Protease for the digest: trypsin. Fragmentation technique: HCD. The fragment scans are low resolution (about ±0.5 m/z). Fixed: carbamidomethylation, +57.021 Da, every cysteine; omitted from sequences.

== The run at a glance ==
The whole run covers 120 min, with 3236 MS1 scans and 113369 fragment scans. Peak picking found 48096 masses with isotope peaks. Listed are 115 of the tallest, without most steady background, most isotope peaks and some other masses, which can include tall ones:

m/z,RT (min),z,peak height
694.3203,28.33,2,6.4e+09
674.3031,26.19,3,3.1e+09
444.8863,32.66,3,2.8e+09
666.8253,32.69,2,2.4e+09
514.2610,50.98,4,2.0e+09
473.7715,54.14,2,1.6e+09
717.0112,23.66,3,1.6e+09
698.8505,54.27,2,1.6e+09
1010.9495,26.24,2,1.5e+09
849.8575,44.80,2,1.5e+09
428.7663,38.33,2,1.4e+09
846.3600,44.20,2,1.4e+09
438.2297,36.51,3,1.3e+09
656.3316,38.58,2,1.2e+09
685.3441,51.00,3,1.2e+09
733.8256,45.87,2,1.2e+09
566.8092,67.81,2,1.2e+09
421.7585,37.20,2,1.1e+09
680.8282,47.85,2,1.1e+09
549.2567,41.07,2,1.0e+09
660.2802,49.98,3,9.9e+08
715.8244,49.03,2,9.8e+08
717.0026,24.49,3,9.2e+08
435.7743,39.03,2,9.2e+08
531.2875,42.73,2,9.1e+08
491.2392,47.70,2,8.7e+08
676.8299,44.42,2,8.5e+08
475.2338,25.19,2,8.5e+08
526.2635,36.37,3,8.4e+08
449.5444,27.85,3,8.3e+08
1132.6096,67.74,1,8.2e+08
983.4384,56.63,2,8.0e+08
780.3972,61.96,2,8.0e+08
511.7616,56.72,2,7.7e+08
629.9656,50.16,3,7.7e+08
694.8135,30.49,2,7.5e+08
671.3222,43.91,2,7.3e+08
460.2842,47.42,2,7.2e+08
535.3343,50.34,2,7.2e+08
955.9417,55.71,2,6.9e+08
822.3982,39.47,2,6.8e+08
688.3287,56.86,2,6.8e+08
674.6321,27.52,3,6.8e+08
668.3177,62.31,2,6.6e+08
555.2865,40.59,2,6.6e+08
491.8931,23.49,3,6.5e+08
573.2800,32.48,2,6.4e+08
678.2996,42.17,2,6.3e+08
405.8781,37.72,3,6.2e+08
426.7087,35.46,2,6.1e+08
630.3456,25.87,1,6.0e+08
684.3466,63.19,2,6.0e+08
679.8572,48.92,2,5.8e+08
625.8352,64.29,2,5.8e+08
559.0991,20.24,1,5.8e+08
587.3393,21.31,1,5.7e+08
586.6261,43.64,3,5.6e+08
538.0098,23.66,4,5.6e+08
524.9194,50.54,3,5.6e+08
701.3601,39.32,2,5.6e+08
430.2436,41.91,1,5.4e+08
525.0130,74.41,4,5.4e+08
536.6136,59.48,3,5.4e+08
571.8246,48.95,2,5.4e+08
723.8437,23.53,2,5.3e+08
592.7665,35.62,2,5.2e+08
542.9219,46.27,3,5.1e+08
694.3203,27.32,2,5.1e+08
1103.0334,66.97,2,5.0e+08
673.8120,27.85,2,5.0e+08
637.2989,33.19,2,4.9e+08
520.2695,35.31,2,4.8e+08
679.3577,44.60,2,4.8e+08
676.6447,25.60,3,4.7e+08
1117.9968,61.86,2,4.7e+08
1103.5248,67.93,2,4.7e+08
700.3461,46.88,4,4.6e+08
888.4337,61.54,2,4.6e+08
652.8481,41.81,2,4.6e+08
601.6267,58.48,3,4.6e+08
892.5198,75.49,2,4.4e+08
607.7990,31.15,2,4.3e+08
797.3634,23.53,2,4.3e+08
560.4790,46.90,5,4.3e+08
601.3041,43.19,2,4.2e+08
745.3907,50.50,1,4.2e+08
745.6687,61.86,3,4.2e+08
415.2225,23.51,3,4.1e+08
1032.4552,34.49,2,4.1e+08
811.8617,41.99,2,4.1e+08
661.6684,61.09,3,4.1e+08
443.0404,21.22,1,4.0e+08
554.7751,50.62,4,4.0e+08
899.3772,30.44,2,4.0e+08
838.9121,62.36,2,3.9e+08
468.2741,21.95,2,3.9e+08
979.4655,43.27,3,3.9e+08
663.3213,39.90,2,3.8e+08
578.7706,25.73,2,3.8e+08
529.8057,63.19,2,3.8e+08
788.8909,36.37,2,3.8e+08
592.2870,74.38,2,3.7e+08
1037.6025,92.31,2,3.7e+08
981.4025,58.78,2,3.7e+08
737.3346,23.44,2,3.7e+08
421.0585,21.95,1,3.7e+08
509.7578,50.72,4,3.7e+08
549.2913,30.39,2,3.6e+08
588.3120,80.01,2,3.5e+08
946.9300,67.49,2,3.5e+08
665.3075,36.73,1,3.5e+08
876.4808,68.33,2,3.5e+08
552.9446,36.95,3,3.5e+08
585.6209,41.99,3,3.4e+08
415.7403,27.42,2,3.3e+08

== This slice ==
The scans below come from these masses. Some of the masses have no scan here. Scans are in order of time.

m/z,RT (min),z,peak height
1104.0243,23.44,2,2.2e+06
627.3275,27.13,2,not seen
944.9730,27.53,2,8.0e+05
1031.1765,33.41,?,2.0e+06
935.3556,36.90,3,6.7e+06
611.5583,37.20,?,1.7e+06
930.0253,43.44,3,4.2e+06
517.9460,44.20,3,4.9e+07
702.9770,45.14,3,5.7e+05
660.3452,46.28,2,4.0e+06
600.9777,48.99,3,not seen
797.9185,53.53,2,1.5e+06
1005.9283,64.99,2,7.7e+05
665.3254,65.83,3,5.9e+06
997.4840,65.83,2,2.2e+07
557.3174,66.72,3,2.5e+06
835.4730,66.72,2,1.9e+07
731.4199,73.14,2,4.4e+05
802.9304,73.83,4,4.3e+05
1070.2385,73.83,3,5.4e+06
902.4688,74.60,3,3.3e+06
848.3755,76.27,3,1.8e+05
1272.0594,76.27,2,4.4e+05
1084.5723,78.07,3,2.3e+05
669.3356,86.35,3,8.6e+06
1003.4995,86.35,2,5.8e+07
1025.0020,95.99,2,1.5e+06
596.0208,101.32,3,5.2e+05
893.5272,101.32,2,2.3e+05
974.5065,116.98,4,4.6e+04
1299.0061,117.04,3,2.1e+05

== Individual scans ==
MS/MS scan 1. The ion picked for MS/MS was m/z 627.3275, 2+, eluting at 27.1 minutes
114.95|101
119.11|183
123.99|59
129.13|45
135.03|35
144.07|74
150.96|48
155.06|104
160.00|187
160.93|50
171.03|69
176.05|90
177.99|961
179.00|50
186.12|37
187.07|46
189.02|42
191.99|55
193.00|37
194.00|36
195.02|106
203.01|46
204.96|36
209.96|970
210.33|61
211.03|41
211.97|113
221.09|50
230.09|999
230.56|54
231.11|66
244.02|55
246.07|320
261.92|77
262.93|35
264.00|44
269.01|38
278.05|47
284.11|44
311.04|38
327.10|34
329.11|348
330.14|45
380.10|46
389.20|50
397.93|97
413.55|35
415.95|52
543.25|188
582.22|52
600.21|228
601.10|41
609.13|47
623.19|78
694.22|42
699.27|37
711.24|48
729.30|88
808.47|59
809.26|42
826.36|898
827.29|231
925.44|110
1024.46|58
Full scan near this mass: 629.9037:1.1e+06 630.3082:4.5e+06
Proposed peptide: TQVVPEGPGGQGK
Est. probability: 99%
Runners-up: none
Fragment assignments: y(1)-H2O = 129.13; y(2)-H2O = 186.12; y(2)-NH3 = 187.07; b(2)-H2O = 211.97; b(2) = 230.09; b(3)-H2O = 311.04; b(3) = 329.11; y(4) = 389.20; y(6) = 543.25; y(7)-H2O = 582.22; y(7) = 600.21; y(7) M+1 = 601.10; b(7)-NH3 = 694.22; y(8) = 729.30; b(8) = 808.47; y(9) = 826.36; y(9) M+1 = 827.29; y(10) = 925.44; y(11) = 1024.46

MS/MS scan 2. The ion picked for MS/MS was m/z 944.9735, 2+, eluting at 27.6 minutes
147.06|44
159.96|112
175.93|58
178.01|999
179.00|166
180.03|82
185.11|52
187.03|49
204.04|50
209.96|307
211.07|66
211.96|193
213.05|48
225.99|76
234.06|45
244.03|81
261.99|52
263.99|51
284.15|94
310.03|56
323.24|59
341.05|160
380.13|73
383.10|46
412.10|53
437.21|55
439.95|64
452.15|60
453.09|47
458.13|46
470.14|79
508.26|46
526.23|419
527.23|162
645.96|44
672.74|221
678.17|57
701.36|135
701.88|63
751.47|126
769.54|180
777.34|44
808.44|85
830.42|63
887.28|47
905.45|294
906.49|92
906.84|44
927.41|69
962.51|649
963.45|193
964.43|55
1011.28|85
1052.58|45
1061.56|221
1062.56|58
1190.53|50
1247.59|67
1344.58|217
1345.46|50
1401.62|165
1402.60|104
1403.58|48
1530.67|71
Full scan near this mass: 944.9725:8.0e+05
Proposed peptide: GATEEGPGEVGPGPKPGAGPK
Est. probability: 99%
Runners-up: none
Fragment assignments: y(1) = 147.06; b(3)-H2O = 211.96; y(2) = 244.03; y(3)-NH3 = 284.15; b(4)-H2O = 341.05; y(5)-NH3 = 412.10; b(5)-H2O = 470.14; y(6)-H2O = 508.26; y(6) = 526.23; y(15)²⁺ = 672.74; y(16)²⁺ = 701.36; y(8) = 751.47; y(9) = 808.44; y(18)²⁺ = 830.42; y(10) = 905.45; y(10) M+1 = 906.49; b(10) = 927.41; y(11) = 962.51; y(11) M+1 = 963.45; y(12) = 1061.56; y(12) M+1 = 1062.56; y(13) = 1190.53; y(14) = 1247.59; y(15) = 1344.58; y(15) M+1 = 1345.46; y(16) = 1401.62; y(16) M+1 = 1402.60; y(17) = 1530.67

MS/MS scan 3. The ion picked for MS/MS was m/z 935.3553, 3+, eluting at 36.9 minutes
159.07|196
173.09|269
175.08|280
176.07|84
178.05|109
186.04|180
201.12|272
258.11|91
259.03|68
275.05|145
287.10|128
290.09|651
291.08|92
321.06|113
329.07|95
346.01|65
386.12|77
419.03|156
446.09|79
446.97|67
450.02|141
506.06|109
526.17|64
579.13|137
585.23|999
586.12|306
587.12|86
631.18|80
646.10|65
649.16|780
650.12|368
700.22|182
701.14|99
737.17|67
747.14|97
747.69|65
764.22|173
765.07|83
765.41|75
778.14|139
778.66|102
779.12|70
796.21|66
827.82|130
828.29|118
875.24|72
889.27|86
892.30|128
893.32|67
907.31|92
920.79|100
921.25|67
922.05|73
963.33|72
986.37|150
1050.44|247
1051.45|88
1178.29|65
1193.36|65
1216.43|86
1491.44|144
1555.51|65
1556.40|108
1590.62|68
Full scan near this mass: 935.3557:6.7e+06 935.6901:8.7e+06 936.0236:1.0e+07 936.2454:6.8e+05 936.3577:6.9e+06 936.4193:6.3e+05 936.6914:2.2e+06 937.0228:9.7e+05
Proposed peptide: VTGQCCEEWVCDDDSAKDPM[Oxidation]DDR
Est. probability: 99%
Runners-up: none
Fragment assignments: immonium W = 159.07; a(2) = 173.09; y(1) = 175.08; b(2) = 201.12; b(3) = 258.11; y(2) = 290.09; b(4) = 386.12; y(9)²⁺ = 526.17; y(5)-H2O = 631.18; y(5) = 649.16; y(5) M+1 = 650.12; y(17)³⁺ = 700.22; y(6)-NH3 = 747.14; y(6) = 764.22; y(6) M+1 = 765.07; y(13)²⁺ = 778.14; y(14)²⁺ = 827.82; y(7)-NH3 = 875.24; y(7) = 892.30; y(7) M+1 = 893.32; y(15)²⁺ = 920.79; y(8) = 963.33; y(9) = 1050.44; y(9) M+1 = 1051.45; y(13) = 1555.51

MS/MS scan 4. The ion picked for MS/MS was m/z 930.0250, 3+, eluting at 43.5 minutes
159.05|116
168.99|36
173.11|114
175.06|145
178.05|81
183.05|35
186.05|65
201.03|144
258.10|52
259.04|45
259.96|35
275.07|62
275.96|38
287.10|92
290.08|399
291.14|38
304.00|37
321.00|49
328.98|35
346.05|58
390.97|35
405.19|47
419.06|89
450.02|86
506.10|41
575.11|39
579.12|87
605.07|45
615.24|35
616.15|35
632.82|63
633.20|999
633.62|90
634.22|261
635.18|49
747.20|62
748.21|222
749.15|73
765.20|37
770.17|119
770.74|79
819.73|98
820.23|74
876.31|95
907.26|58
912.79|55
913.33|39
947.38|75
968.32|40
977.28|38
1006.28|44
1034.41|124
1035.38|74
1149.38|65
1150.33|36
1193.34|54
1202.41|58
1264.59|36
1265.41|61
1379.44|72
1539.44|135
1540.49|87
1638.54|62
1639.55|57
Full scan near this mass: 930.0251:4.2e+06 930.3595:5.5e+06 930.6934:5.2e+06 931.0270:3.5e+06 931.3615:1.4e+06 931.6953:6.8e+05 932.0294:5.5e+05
Compared with scan 3, the neutral mass is about 15.99 Da lighter. Recurring here: that scan's b(2), b(3), y(1) and y(2). Moved by the same mass: that scan's y(5) to 633.20, y(6) to 748.21, y(7) to 876.31, y(8) to 947.38, y(9) to 1034.41.
Proposed peptide: VTGQCCEEWVCDDDSAKDPMDDR
Est. probability: 99%
Runners-up: none
Fragment assignments: immonium W = 159.05; a(2) = 173.11; y(1) = 175.06; b(2)-H2O = 183.05; b(2) = 201.03; b(3) = 258.10; y(2) = 290.08; y(3) = 405.19; y(5)-H2O = 615.24; y(11)²⁺ = 632.82; y(5) = 633.20; y(6) = 748.21; y(6) M+1 = 749.15; y(13)²⁺ = 770.17; y(14)²⁺ = 819.73; y(7) = 876.31; y(8) = 947.38; y(16)-H2O²⁺ = 968.32; y(16)²⁺ = 977.28; y(9) = 1034.41; y(9) M+1 = 1035.38; y(10) = 1149.38; y(19)²⁺ = 1202.41; y(11) = 1264.59; y(12) = 1379.44; y(13) = 1539.44; y(13) M+1 = 1540.49; y(14) = 1638.54; b(13) = 1639.55

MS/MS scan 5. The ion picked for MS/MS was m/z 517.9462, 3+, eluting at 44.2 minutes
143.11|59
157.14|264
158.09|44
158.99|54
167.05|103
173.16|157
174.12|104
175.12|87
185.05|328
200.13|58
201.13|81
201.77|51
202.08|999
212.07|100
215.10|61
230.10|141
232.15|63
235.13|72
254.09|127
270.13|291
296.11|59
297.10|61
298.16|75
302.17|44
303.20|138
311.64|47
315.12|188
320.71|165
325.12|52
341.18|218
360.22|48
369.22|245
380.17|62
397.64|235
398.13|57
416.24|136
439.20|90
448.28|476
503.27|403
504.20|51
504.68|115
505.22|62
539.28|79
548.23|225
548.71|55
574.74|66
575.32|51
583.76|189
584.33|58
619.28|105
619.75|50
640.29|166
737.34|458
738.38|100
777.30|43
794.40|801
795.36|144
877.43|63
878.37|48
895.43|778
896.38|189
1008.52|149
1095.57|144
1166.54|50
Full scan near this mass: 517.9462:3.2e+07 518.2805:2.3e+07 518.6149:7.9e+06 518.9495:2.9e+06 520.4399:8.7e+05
Proposed peptide: SNLAASLTGPHSIAGR
Est. probability: 99%
Runners-up: none
Fragment assignments: y(1)-H2O = 157.14; y(1) = 175.12; b(2)-NH3 = 185.05; b(2) = 202.08; y(2)-NH3 = 215.10; y(2) = 232.15; b(3)-H2O = 297.10; b(3)-NH3 = 298.16; y(3) = 303.20; b(3) = 315.12; y(6)²⁺ = 320.71; y(7)²⁺ or b(4)-NH3 = 369.22; y(8)²⁺ = 397.64; y(4) = 416.24; b(5)-H2O or y(9)-H2O²⁺ = 439.20; y(9)²⁺ = 448.28; y(5) = 503.27; y(5) M+1 = 504.20; y(10)²⁺ = 504.68; y(11)-H2O²⁺ = 539.28; y(11)²⁺ = 548.23; y(12)-H2O²⁺ = 574.74; y(12)²⁺ = 583.76; y(13)²⁺ = 619.28; y(6) = 640.29; y(7) = 737.34; y(7) M+1 = 738.38; y(8) = 794.40; y(8) M+1 = 795.36; y(9)-H2O = 877.43; y(9) = 895.43; y(9) M+1 = 896.38; y(10) = 1008.52; y(11) = 1095.57; y(12) = 1166.54

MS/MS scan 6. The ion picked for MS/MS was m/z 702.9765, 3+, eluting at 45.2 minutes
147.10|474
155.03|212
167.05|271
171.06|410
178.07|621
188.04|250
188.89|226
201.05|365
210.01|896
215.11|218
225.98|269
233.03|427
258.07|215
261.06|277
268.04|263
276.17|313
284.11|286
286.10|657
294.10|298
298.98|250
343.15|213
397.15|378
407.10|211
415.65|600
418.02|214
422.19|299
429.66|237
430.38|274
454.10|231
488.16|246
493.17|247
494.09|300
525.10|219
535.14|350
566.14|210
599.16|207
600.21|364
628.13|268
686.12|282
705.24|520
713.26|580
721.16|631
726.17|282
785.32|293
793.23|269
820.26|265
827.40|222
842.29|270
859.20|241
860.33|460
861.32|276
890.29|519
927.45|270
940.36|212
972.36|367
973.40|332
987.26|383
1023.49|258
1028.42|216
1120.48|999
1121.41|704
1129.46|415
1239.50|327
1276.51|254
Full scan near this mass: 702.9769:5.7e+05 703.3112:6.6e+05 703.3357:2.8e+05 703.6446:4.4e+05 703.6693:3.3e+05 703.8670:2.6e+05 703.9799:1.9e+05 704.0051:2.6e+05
Proposed peptide: KCACSNHEPYFGYAGAFK
Est. probability: 99%
Runners-up: none
Fragment assignments: y(1) = 147.10; a(2) = 261.06; y(2)-H2O = 276.17; y(2) = 294.10; b(3)-NH3 = 343.15; y(4) = 422.19; b(7)²⁺ = 429.66; y(5) = 493.17; b(8)²⁺ = 494.09; y(7) = 713.26; b(6) = 721.16; b(12)²⁺ = 726.17; y(14)-H2O²⁺ = 785.32; y(8)-H2O = 842.29; y(8) = 860.33; y(8) M+1 = 861.32; b(8) = 987.26; y(9) = 1023.49; y(10) = 1120.48; y(10) M+1 = 1121.41

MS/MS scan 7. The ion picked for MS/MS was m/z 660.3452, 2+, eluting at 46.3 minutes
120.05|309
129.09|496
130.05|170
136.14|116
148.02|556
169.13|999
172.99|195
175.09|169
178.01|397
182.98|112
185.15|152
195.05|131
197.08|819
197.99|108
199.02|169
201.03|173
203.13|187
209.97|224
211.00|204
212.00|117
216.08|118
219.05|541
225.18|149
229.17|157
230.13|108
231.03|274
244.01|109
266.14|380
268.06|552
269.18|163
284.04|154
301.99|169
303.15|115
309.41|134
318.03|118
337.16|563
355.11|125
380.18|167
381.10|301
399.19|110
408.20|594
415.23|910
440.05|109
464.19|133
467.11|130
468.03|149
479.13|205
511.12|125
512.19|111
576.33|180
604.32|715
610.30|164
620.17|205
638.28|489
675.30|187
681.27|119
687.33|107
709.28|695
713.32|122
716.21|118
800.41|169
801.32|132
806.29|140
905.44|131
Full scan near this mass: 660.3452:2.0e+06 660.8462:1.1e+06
Proposed peptide: TEAPPAAAPVPVAE
Est. probability: 99%
Runners-up: none
Fragment assignments: y(1) = 148.02; y(2)-H2O = 201.03; a(2) = 203.13; y(2) = 219.05; b(2) = 231.03; b(3)-H2O = 284.04; b(3) = 301.99; y(3) = 318.03; b(4)-H2O = 381.10; b(4) = 399.19; y(4) = 415.23; a(7) = 610.30; b(7)-H2O = 620.17; b(7) = 638.28; b(8) = 709.28; b(9) = 806.29; b(10) = 905.44

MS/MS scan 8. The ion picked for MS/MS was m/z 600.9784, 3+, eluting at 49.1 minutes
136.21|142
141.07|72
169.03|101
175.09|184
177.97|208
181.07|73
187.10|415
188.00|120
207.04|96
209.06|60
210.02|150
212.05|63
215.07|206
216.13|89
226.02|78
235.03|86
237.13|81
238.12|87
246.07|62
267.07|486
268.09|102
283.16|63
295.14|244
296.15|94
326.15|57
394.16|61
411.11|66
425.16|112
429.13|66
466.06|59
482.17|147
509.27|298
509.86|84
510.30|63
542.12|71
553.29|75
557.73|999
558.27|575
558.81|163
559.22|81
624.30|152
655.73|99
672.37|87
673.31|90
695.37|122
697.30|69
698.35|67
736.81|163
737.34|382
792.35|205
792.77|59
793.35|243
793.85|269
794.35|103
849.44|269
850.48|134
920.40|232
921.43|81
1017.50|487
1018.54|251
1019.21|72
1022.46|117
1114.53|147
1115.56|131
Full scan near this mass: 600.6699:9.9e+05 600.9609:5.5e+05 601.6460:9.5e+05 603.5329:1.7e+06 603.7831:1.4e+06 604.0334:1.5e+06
Proposed peptide: FFYAGTPPAGPAAAAHVR
Est. probability: 99%
Runners-up: none
Fragment assignments: y(1) = 175.09; a(2) = 267.07; b(2) = 295.14; y(3)-NH3 = 394.16; y(3) = 411.11; y(9)²⁺ or y(14)³⁺ = 425.16; y(4) = 482.17; y(11)²⁺ = 509.27; y(5) = 553.29; y(12)²⁺ = 557.73; y(6) = 624.30; y(15)²⁺ = 672.37; y(7) = 695.37; y(8) = 792.35; y(9) = 849.44; y(9) M+1 = 850.48; y(10) = 920.40; y(10) M+1 = 921.43; y(11) = 1017.50; y(11) M+1 = 1018.54; y(12) = 1114.53; y(12) M+1 = 1115.56

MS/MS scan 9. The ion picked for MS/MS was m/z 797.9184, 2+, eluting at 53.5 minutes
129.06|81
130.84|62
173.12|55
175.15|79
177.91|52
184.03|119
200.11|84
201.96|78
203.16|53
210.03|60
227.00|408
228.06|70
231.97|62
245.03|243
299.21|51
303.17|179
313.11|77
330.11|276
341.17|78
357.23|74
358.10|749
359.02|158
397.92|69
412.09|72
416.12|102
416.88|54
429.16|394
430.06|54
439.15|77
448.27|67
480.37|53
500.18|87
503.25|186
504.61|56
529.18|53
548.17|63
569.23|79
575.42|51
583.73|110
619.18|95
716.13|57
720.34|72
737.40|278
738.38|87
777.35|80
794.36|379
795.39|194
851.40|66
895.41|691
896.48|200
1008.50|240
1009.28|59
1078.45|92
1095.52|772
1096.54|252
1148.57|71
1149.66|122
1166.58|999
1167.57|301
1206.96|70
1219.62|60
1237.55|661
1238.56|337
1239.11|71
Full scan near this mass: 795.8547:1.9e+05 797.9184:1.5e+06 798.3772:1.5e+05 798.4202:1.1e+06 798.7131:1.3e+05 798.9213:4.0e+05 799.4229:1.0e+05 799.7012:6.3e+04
Compared with scan 5, this peptide measures about 43.01 Da heavier. Shared peaks include scan 5's y(9), y(9)²⁺, y(10), y(11), y(11)²⁺, y(12), y(12)²⁺ and y(13)²⁺. Moved by the same mass: scan 5's b(2) to 245.03, b(3) to 358.10.
Proposed peptide: [Carbamyl]-SNLAASLTGPHSIAGR
Est. probability: 90%
Runners-up: none
Fragment assignments: b(1) = 130.84; y(1) = 175.15; b(2)-H2O = 227.00; y(2) = 231.97; b(2) = 245.03; y(3) = 303.17; a(3) = 330.11; b(3)-NH3 = 341.17; b(3) = 358.10; b(3) M+1 = 359.02; b(4)-NH3 = 412.09; y(4) = 416.12; b(4) = 429.16; b(4) M+1 = 430.06; y(9)-H2O²⁺ = 439.15; y(9)²⁺ = 448.27; b(5) = 500.18; y(5) = 503.25; y(11)²⁺ = 548.17; b(6)-H2O = 569.23; y(12)²⁺ = 583.73; y(13)²⁺ = 619.18; y(7)-NH3 = 720.34; y(7) = 737.40; y(7) M+1 = 738.38; y(8)-NH3 = 777.35; y(8) = 794.36; y(8) M+1 = 795.39; y(9) = 895.41; y(9) M+1 = 896.48; y(10) = 1008.50; y(11)-NH3 = 1078.45; y(11) = 1095.52; y(11) M+1 = 1096.54; y(12)-H2O = 1148.57; y(12) = 1166.58; y(12) M+1 = 1167.57; y(13)-H2O = 1219.62; y(13) = 1237.55; y(13) M+1 = 1238.56

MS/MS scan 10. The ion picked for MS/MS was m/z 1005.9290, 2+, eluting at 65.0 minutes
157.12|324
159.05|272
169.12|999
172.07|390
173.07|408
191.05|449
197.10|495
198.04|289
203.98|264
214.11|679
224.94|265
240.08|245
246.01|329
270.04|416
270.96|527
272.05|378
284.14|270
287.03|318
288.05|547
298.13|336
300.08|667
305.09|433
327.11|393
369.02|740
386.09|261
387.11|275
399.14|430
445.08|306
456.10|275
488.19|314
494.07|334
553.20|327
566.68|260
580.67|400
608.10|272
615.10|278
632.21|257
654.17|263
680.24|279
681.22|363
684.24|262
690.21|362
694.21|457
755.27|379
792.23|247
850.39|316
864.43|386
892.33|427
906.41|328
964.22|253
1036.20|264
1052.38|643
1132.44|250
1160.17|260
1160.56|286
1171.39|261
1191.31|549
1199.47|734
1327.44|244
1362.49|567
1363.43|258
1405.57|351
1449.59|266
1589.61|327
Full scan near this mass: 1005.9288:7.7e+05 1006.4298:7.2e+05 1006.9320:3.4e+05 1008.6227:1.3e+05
Proposed peptide: SDPVGDLAHCFYSGTVNGD
Est. probability: 99%
Runners-up: none
Fragment assignments: y(2) = 191.05; b(3) = 300.08; y(3) = 305.09; y(4)-H2O = 386.09; y(4)-NH3 = 387.11; b(4) = 399.14; b(5) = 456.10; b(6)-H2O = 553.20; y(7)-NH3 = 632.21; b(7) = 684.24; b(8) = 755.27; b(9) = 892.33; b(10) = 1052.38; b(11) = 1199.47; y(12) = 1327.44; b(12) = 1362.49; b(12) M+1 = 1363.43; b(13) = 1449.59; b(15)-H2O = 1589.61

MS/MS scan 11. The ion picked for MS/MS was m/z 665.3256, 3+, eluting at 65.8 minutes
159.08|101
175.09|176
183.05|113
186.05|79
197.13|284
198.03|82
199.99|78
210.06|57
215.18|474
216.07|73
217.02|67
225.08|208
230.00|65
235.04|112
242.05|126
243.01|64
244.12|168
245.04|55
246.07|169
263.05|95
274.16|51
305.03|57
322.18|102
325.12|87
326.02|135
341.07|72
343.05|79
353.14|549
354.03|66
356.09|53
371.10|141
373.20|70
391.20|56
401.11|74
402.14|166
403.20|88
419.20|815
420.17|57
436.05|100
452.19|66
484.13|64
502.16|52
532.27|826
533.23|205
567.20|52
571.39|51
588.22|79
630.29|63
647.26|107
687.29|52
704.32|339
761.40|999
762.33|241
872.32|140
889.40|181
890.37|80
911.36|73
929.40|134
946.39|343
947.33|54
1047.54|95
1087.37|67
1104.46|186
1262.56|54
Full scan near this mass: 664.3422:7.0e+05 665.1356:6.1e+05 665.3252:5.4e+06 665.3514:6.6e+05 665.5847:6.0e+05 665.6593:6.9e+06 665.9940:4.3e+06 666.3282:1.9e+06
Proposed peptide: ELQVDFGTGTGQGGDIPFR
Est. probability: 99%
Runners-up: none
Fragment assignments: y(1) = 175.09; y(3)²⁺ = 210.06; a(2) = 215.18; b(2)-H2O = 225.08; y(2)-NH3 = 305.03; y(2) = 322.18; a(3) = 343.05; b(3)-H2O or y(6)²⁺ = 353.14; b(3) = 371.10; y(3)-H2O = 401.11; y(3)-NH3 = 402.14; y(3) = 419.20; y(3) M+1 = 420.17; b(4)-H2O = 452.19; y(4) = 532.27; y(4) M+1 = 533.23; b(5)-H2O = 567.20; y(5)-NH3 = 630.29; y(5) = 647.26; y(6)-NH3 = 687.29; y(6) = 704.32; y(7) = 761.40; y(7) M+1 = 762.33; b(8)-H2O = 872.32; y(8) = 889.40; b(9)-H2O or y(9)-NH3 = 929.40; y(9) = 946.39; y(10) = 1047.54; y(11) = 1104.46; y(13) = 1262.56

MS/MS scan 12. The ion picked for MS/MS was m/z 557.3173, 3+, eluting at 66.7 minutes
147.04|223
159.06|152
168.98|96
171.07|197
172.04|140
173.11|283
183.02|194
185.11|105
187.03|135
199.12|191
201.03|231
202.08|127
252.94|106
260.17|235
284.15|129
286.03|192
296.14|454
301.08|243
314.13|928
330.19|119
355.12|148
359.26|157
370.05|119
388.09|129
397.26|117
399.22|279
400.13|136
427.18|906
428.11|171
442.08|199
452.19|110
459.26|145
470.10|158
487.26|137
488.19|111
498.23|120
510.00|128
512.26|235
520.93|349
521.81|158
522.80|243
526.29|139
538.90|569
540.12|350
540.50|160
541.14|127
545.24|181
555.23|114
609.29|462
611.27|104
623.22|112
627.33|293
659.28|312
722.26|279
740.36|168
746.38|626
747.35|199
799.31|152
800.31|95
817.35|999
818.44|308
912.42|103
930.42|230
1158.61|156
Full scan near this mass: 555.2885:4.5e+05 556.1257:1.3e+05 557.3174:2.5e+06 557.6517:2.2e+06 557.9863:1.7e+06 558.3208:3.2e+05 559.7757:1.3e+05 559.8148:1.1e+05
Proposed peptide: VTIPTDLIASNGEVIK
Est. probability: 99%
Runners-up: none
Fragment assignments: y(1) = 147.04; a(2) = 173.11; b(2)-H2O = 183.02; b(2) = 201.03; y(2) = 260.17; b(3)-H2O = 296.14; b(3) = 314.13; y(6)²⁺ = 330.19; y(3) = 359.26; b(8)²⁺ = 427.18; y(4) = 488.19; b(5) = 512.26; y(5) = 545.24; b(6)-H2O = 609.29; b(6) = 627.33; y(6) = 659.28; b(7) = 740.36; y(7) = 746.38; y(7) M+1 = 747.35; y(8) = 817.35; y(8) M+1 = 818.44; y(9)-H2O = 912.42; y(9) = 930.42; y(11) = 1158.61

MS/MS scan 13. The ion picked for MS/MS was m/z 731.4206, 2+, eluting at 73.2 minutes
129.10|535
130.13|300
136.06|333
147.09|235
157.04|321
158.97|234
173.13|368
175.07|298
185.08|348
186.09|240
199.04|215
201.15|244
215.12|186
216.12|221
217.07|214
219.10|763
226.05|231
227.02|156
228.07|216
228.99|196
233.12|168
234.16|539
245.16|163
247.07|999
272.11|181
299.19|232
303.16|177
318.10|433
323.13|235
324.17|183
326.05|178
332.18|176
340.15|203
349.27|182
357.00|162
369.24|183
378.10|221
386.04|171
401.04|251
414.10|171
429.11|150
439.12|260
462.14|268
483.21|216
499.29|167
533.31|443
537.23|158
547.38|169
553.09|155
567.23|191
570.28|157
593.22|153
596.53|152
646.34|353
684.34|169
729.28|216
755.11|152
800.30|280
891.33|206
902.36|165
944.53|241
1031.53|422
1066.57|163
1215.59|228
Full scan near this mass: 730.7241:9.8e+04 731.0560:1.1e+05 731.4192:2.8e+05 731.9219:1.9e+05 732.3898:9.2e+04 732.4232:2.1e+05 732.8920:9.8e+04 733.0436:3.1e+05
Proposed peptide: VFALSANLIAIDSK
Est. probability: 99%
Runners-up: none
Fragment assignments: y(1)-H2O = 129.10; y(1) = 147.09; y(2)-H2O = 216.12; a(2) = 219.10; y(2) = 234.16; b(2) = 247.07; b(3) = 318.10; y(3) = 349.27; y(4) = 462.14; y(5) = 533.31; y(6) = 646.34; y(9) = 944.53; y(10) = 1031.53; y(12) = 1215.59

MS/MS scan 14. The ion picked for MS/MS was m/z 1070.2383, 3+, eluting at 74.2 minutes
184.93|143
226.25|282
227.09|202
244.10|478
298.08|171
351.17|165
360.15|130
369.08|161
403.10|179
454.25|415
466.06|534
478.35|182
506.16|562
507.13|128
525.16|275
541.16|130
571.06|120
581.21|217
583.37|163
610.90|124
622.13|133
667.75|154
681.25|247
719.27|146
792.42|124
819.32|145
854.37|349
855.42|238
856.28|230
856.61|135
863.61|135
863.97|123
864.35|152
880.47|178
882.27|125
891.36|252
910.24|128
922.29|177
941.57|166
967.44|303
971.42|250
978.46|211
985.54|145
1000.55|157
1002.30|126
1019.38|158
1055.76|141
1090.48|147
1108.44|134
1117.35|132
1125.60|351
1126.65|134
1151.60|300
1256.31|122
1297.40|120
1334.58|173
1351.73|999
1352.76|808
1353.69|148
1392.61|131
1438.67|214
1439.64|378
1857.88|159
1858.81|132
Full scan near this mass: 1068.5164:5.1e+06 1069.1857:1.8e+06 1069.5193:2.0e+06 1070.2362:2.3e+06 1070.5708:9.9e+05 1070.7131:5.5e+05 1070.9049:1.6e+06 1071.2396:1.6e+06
Proposed peptide: KYTLPPGVDPTQVSSSLSPEGTLTVEAPLPK
Est. probability: 99%
Runners-up: none
Fragment assignments: y(2) = 244.10; y(4) = 454.25; b(4) = 506.16; b(4) M+1 = 507.13; y(5) = 525.16; y(8) = 854.37; y(8) M+1 = 855.42; y(17)²⁺ = 863.61; y(9) = 967.44; b(9) = 971.42; b(19)²⁺ = 978.46; y(11)-NH3 = 1108.44; y(11) = 1125.60; y(11) M+1 = 1126.65; b(11)-H2O = 1151.60; y(13)-NH3 = 1334.58; y(13) = 1351.73; y(13) M+1 = 1352.76; y(14) = 1438.67; b(18) = 1857.88; b(18) M+1 = 1858.81

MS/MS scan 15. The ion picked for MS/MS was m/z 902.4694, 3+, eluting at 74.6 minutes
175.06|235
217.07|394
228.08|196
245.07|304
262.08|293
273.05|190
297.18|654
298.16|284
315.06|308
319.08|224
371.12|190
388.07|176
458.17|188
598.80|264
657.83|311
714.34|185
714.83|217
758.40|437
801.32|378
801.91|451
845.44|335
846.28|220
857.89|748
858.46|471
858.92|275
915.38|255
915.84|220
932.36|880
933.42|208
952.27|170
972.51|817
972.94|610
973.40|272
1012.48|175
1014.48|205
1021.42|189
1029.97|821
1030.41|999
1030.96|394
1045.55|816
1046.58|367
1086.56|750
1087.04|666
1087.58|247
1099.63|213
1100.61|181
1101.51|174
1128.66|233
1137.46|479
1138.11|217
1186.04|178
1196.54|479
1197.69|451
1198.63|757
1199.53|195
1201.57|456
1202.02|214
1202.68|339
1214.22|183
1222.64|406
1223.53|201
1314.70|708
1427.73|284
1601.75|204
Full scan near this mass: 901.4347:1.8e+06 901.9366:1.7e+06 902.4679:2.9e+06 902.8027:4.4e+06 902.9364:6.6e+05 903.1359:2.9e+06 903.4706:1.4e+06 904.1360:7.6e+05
Proposed peptide: QVGEKAMNASANITSDGVEVLGKMVR picked at isotope +1
Est. probability: 35%
Runners-up: none
Fragment assignments: y(1) = 175.06; b(2) = 228.08; b(13)²⁺ = 657.83; y(16)²⁺ = 845.44; b(8) = 858.46; b(19)²⁺ = 952.27; b(22)²⁺ = 1086.56; b(12) = 1201.57; y(11) = 1202.68; b(13) = 1314.70

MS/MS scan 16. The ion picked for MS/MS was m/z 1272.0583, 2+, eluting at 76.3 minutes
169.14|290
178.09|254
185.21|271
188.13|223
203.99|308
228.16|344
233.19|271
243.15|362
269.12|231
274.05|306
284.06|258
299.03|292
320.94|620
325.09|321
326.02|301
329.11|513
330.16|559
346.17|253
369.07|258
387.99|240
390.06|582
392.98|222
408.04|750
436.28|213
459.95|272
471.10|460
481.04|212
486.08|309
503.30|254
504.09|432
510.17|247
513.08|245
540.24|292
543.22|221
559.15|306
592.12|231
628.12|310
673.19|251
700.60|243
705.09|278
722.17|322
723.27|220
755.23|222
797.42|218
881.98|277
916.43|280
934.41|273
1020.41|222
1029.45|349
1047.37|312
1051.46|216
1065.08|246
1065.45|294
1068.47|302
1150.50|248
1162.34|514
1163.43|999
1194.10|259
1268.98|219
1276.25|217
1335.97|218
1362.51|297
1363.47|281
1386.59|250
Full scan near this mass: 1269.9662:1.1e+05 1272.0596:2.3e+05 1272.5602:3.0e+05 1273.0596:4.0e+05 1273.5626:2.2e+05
Proposed peptide: CCSINSPPLYCSSEIDAEINTL
Est. probability: 85%
Runners-up: none
Fragment assignments: y(2) = 233.19; b(2) = 320.94; b(3)-H2O = 390.06; b(3) = 408.04; b(4)-H2O = 503.30; b(6)-NH3 = 705.09; b(6) = 722.17; b(8) = 916.43; b(9) = 1029.45

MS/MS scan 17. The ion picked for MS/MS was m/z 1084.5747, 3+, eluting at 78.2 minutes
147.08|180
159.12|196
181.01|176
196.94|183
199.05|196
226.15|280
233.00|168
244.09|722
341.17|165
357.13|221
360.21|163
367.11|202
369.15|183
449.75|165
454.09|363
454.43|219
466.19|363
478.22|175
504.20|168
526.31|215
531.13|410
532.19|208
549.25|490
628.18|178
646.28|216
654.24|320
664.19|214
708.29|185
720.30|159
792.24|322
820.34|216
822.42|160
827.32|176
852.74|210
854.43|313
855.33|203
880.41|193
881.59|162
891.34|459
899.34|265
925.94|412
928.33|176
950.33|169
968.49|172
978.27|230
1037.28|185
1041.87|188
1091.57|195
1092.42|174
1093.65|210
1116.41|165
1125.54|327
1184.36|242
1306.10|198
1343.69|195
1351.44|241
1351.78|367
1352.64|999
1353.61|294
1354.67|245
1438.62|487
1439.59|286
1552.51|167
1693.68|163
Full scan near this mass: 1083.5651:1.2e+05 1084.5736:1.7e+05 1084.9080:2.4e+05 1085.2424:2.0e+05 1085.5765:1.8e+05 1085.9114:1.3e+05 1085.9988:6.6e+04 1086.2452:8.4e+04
Proposed peptide: no reliable match

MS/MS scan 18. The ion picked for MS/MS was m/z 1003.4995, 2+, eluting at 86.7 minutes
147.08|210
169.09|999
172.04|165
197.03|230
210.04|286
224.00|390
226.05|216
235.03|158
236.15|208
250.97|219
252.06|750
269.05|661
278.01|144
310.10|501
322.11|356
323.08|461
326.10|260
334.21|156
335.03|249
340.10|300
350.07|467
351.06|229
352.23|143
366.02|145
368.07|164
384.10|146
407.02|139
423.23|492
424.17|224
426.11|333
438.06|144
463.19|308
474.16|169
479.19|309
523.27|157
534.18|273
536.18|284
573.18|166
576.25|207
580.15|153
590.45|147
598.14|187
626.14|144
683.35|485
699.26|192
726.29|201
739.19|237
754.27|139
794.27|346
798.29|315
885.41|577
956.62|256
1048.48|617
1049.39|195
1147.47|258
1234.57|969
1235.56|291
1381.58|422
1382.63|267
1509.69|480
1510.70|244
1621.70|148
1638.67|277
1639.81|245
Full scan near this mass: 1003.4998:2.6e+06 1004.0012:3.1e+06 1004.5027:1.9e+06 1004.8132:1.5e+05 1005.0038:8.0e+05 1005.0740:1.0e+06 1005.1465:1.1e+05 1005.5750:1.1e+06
Proposed peptide: NGPVEGAFSVYSDFLLYK
Est. probability: 99%
Runners-up: none
Fragment assignments: y(1) = 147.08; b(2) = 172.04; b(3)-H2O = 250.97; b(3)-NH3 = 252.06; b(3) = 269.05; y(2) = 310.10; a(4) = 340.10; b(4)-H2O = 350.07; b(4) = 368.07; y(3) = 423.23; b(5)-H2O = 479.19; b(6)-H2O = 536.18; y(5) = 683.35; b(8)-H2O = 754.27; y(6) = 798.29; y(7) = 885.41; y(8) = 1048.48; y(8) M+1 = 1049.39; y(9) = 1147.47; y(10) = 1234.57; y(10) M+1 = 1235.56; y(11) = 1381.58; y(11) M+1 = 1382.63; y(13) = 1509.69; y(13) M+1 = 1510.70; y(14)-NH3 = 1621.70; y(14) = 1638.67; y(14) M+1 = 1639.81

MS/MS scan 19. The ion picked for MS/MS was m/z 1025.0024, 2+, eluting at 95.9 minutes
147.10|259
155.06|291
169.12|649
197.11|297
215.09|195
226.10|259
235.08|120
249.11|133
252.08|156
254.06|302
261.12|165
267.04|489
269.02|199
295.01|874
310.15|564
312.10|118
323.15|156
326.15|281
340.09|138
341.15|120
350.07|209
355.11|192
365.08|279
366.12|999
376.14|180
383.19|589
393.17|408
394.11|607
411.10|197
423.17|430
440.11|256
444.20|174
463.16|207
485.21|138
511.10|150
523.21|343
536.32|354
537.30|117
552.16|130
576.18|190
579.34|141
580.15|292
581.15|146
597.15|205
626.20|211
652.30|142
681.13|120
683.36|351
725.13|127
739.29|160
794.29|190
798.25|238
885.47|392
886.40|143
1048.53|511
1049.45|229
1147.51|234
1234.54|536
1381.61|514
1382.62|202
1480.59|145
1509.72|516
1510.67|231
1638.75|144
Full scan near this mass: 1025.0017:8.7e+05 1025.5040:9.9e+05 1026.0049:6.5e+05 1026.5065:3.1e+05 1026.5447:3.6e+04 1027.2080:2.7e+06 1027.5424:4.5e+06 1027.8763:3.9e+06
Proposed peptide: no reliable match

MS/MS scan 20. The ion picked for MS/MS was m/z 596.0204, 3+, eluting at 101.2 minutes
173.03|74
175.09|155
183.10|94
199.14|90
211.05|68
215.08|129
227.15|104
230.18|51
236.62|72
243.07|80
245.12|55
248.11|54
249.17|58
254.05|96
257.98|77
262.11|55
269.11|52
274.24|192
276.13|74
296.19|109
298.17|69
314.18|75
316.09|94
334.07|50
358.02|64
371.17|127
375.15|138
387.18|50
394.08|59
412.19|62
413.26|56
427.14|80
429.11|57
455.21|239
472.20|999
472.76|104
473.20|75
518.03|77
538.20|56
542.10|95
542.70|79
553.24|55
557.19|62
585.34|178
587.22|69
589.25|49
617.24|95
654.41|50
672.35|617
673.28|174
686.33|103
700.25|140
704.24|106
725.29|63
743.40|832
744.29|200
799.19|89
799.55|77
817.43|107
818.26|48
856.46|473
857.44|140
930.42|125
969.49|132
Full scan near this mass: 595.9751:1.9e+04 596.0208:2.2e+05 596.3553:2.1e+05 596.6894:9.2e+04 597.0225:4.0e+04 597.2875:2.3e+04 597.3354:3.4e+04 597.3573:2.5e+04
Proposed peptide: LEQFVSILIASIPLSR
Est. probability: 99%
Runners-up: none
Fragment assignments: y(1) = 175.09; a(2) = 215.08; y(4)²⁺ = 236.62; b(2) = 243.07; y(2)-NH3 = 245.12; y(2) = 262.11; b(3) = 371.17; y(3) = 375.15; y(4)-NH3 = 455.21; y(4) = 472.20; y(10)²⁺ = 542.10; y(5) = 585.34; b(5) = 617.24; y(6)-H2O = 654.41; y(6) = 672.35; y(6) M+1 = 673.28; b(6)-H2O = 686.33; b(6) = 704.24; y(7)-H2O = 725.29; y(7) = 743.40; y(7) M+1 = 744.29; b(7) = 817.43; b(7) M+1 = 818.26; y(8) = 856.46; y(8) M+1 = 857.44; b(8) = 930.42; y(9) = 969.49

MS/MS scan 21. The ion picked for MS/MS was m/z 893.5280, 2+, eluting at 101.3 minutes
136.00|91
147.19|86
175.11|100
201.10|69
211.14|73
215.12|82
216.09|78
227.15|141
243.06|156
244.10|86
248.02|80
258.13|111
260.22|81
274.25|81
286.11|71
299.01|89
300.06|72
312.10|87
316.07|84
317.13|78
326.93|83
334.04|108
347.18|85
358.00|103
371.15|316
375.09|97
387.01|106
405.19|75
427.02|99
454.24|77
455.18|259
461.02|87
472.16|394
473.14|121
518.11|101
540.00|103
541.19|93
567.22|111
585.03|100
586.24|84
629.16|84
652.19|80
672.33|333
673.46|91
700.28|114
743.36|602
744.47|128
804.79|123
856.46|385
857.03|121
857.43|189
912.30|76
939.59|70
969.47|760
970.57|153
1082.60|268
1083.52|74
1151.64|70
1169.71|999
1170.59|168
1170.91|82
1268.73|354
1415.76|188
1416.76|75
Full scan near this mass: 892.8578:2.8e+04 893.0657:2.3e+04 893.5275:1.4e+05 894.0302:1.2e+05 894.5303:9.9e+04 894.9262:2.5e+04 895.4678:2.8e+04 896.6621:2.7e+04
The same neutral mass as scan 20, in a different charge state and at about the same time. Recurring here: scan 20's b(3), y(1), y(3), y(4), y(6), y(7), y(8) and y(9).
Proposed peptide: LEQFVSILIASIPLSR
Est. probability: 99%
Runners-up: none
Fragment assignments: y(1) = 175.11; a(2) = 215.12; b(2) = 243.06; b(3) = 371.15; y(3) = 375.09; y(4)-H2O = 454.24; y(4)-NH3 = 455.18; y(4) = 472.16; y(4) M+1 = 473.14; b(4) = 518.11; y(5)-H2O = 567.22; y(6) = 672.33; y(6) M+1 = 673.46; y(7) = 743.36; y(7) M+1 = 744.47; y(8) = 856.46; y(9) = 969.47; y(9) M+1 = 970.57; y(10) = 1082.60; y(10) M+1 = 1083.52; y(11)-H2O = 1151.64; y(11) = 1169.71; y(11) M+1 = 1170.59; y(12) = 1268.73; y(13) = 1415.76; y(13) M+1 = 1416.76

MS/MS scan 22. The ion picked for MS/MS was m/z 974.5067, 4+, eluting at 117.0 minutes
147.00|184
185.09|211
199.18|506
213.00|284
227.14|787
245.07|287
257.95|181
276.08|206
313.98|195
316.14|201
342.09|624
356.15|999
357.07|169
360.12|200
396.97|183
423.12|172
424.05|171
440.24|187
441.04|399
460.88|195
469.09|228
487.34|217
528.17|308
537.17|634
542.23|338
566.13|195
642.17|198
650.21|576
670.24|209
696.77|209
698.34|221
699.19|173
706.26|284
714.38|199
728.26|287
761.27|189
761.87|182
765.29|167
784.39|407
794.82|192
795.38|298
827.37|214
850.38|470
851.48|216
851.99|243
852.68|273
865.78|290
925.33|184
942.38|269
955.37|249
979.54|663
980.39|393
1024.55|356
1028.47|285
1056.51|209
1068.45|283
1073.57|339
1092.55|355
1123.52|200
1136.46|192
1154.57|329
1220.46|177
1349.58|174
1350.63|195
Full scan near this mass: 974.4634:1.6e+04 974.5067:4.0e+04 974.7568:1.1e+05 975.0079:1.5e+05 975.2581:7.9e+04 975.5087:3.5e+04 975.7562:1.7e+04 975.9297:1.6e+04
Proposed peptide: ILELPFASGTM[Oxidation]SM[Oxidation]LVLLPDEVSGLEQLESIINFEK
Est. probability: 90%
Runners-up: none
Fragment assignments: y(1) = 147.00; a(2) = 199.18; b(2) = 227.14; y(2) = 276.08; b(3) = 356.15; b(3) M+1 = 357.07; y(3) = 423.12; y(4) = 537.17; y(5) = 650.21; b(7) = 784.39; y(7) = 850.38; y(7) M+1 = 851.48; y(8) = 979.54; y(8) M+1 = 980.39; y(9) = 1092.55; y(10) = 1220.46; y(11) = 1349.58

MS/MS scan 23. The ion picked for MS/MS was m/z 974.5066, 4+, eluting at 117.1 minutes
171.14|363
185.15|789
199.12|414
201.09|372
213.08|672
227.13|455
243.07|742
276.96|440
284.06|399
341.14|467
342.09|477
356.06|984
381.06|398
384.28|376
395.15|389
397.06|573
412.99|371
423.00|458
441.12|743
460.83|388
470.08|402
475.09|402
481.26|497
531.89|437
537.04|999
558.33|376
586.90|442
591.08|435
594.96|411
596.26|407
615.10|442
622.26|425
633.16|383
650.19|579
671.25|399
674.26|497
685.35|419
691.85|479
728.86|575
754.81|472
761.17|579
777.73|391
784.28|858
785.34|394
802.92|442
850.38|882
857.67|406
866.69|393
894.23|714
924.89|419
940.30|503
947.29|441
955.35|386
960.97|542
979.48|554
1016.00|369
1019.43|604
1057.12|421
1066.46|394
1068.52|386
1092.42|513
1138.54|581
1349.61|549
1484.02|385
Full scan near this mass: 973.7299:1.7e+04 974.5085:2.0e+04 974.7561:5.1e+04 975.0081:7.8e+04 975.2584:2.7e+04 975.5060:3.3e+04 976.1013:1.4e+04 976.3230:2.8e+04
The same precursor as scan 22 and at about the same time. Shared peaks include scan 22's b(7), y(3), y(4), y(5), y(7), y(8), y(9) and y(11).
Proposed peptide: ILELPFASGTM[Oxidation]SM[Oxidation]LVLLPDEVSGLEQLESIINFEK
Est. probability: 90%
Runners-up: none
Fragment assignments: a(2) = 199.12; b(3) = 356.06; y(3) = 423.00; y(4) = 537.04; y(5) = 650.19; b(7) = 784.28; b(7) M+1 = 785.34; y(7) = 850.38; b(17)²⁺ = 924.89; y(8) = 979.48; y(9) = 1092.42; y(11) = 1349.61; y(26)²⁺ = 1484.02

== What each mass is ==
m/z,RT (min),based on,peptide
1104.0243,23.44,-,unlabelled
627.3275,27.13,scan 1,TQVVPEGPGGQGK
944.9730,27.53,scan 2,GATEEGPGEVGPGPKPGAGPK
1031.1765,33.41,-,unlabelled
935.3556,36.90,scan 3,VTGQCCEEWVCDDDSAKDPM[Oxidation]DDR
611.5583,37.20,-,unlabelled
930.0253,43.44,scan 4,VTGQCCEEWVCDDDSAKDPMDDR
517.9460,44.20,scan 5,SNLAASLTGPHSIAGR
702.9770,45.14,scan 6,KCACSNHEPYFGYAGAFK
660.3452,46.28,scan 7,TEAPPAAAPVPVAE
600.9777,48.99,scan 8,FFYAGTPPAGPAAAAHVR
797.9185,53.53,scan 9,[Carbamyl]-SNLAASLTGPHSIAGR
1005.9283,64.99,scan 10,SDPVGDLAHCFYSGTVNGD
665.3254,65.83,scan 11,ELQVDFGTGTGQGGDIPFR
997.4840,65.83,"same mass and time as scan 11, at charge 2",ELQVDFGTGTGQGGDIPFR
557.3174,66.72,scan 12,VTIPTDLIASNGEVIK
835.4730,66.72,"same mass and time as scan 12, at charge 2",VTIPTDLIASNGEVIK
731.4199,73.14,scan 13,VFALSANLIAIDSK
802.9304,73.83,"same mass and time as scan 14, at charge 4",KYTLPPGVDPTQVSSSLSPEGTLTVEAPLPK
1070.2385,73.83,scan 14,KYTLPPGVDPTQVSSSLSPEGTLTVEAPLPK
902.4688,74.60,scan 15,QVGEKAMNASANITSDGVEVLGKMVR picked at isotope +1 (only a guess)
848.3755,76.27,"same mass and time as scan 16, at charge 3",CCSINSPPLYCSSEIDAEINTL
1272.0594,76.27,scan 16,CCSINSPPLYCSSEIDAEINTL
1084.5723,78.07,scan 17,unlabelled
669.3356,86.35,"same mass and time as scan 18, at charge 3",NGPVEGAFSVYSDFLLYK
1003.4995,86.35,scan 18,NGPVEGAFSVYSDFLLYK
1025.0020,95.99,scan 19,unlabelled
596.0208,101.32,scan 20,LEQFVSILIASIPLSR
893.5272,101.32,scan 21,LEQFVSILIASIPLSR
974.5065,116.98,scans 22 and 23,ILELPFASGTM[Oxidation]SM[Oxidation]LVLLPDEVSGLEQLESIINFEK
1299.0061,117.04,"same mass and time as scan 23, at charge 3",ILELPFASGTM[Oxidation]SM[Oxidation]LVLLPDEVSGLEQLESIINFEK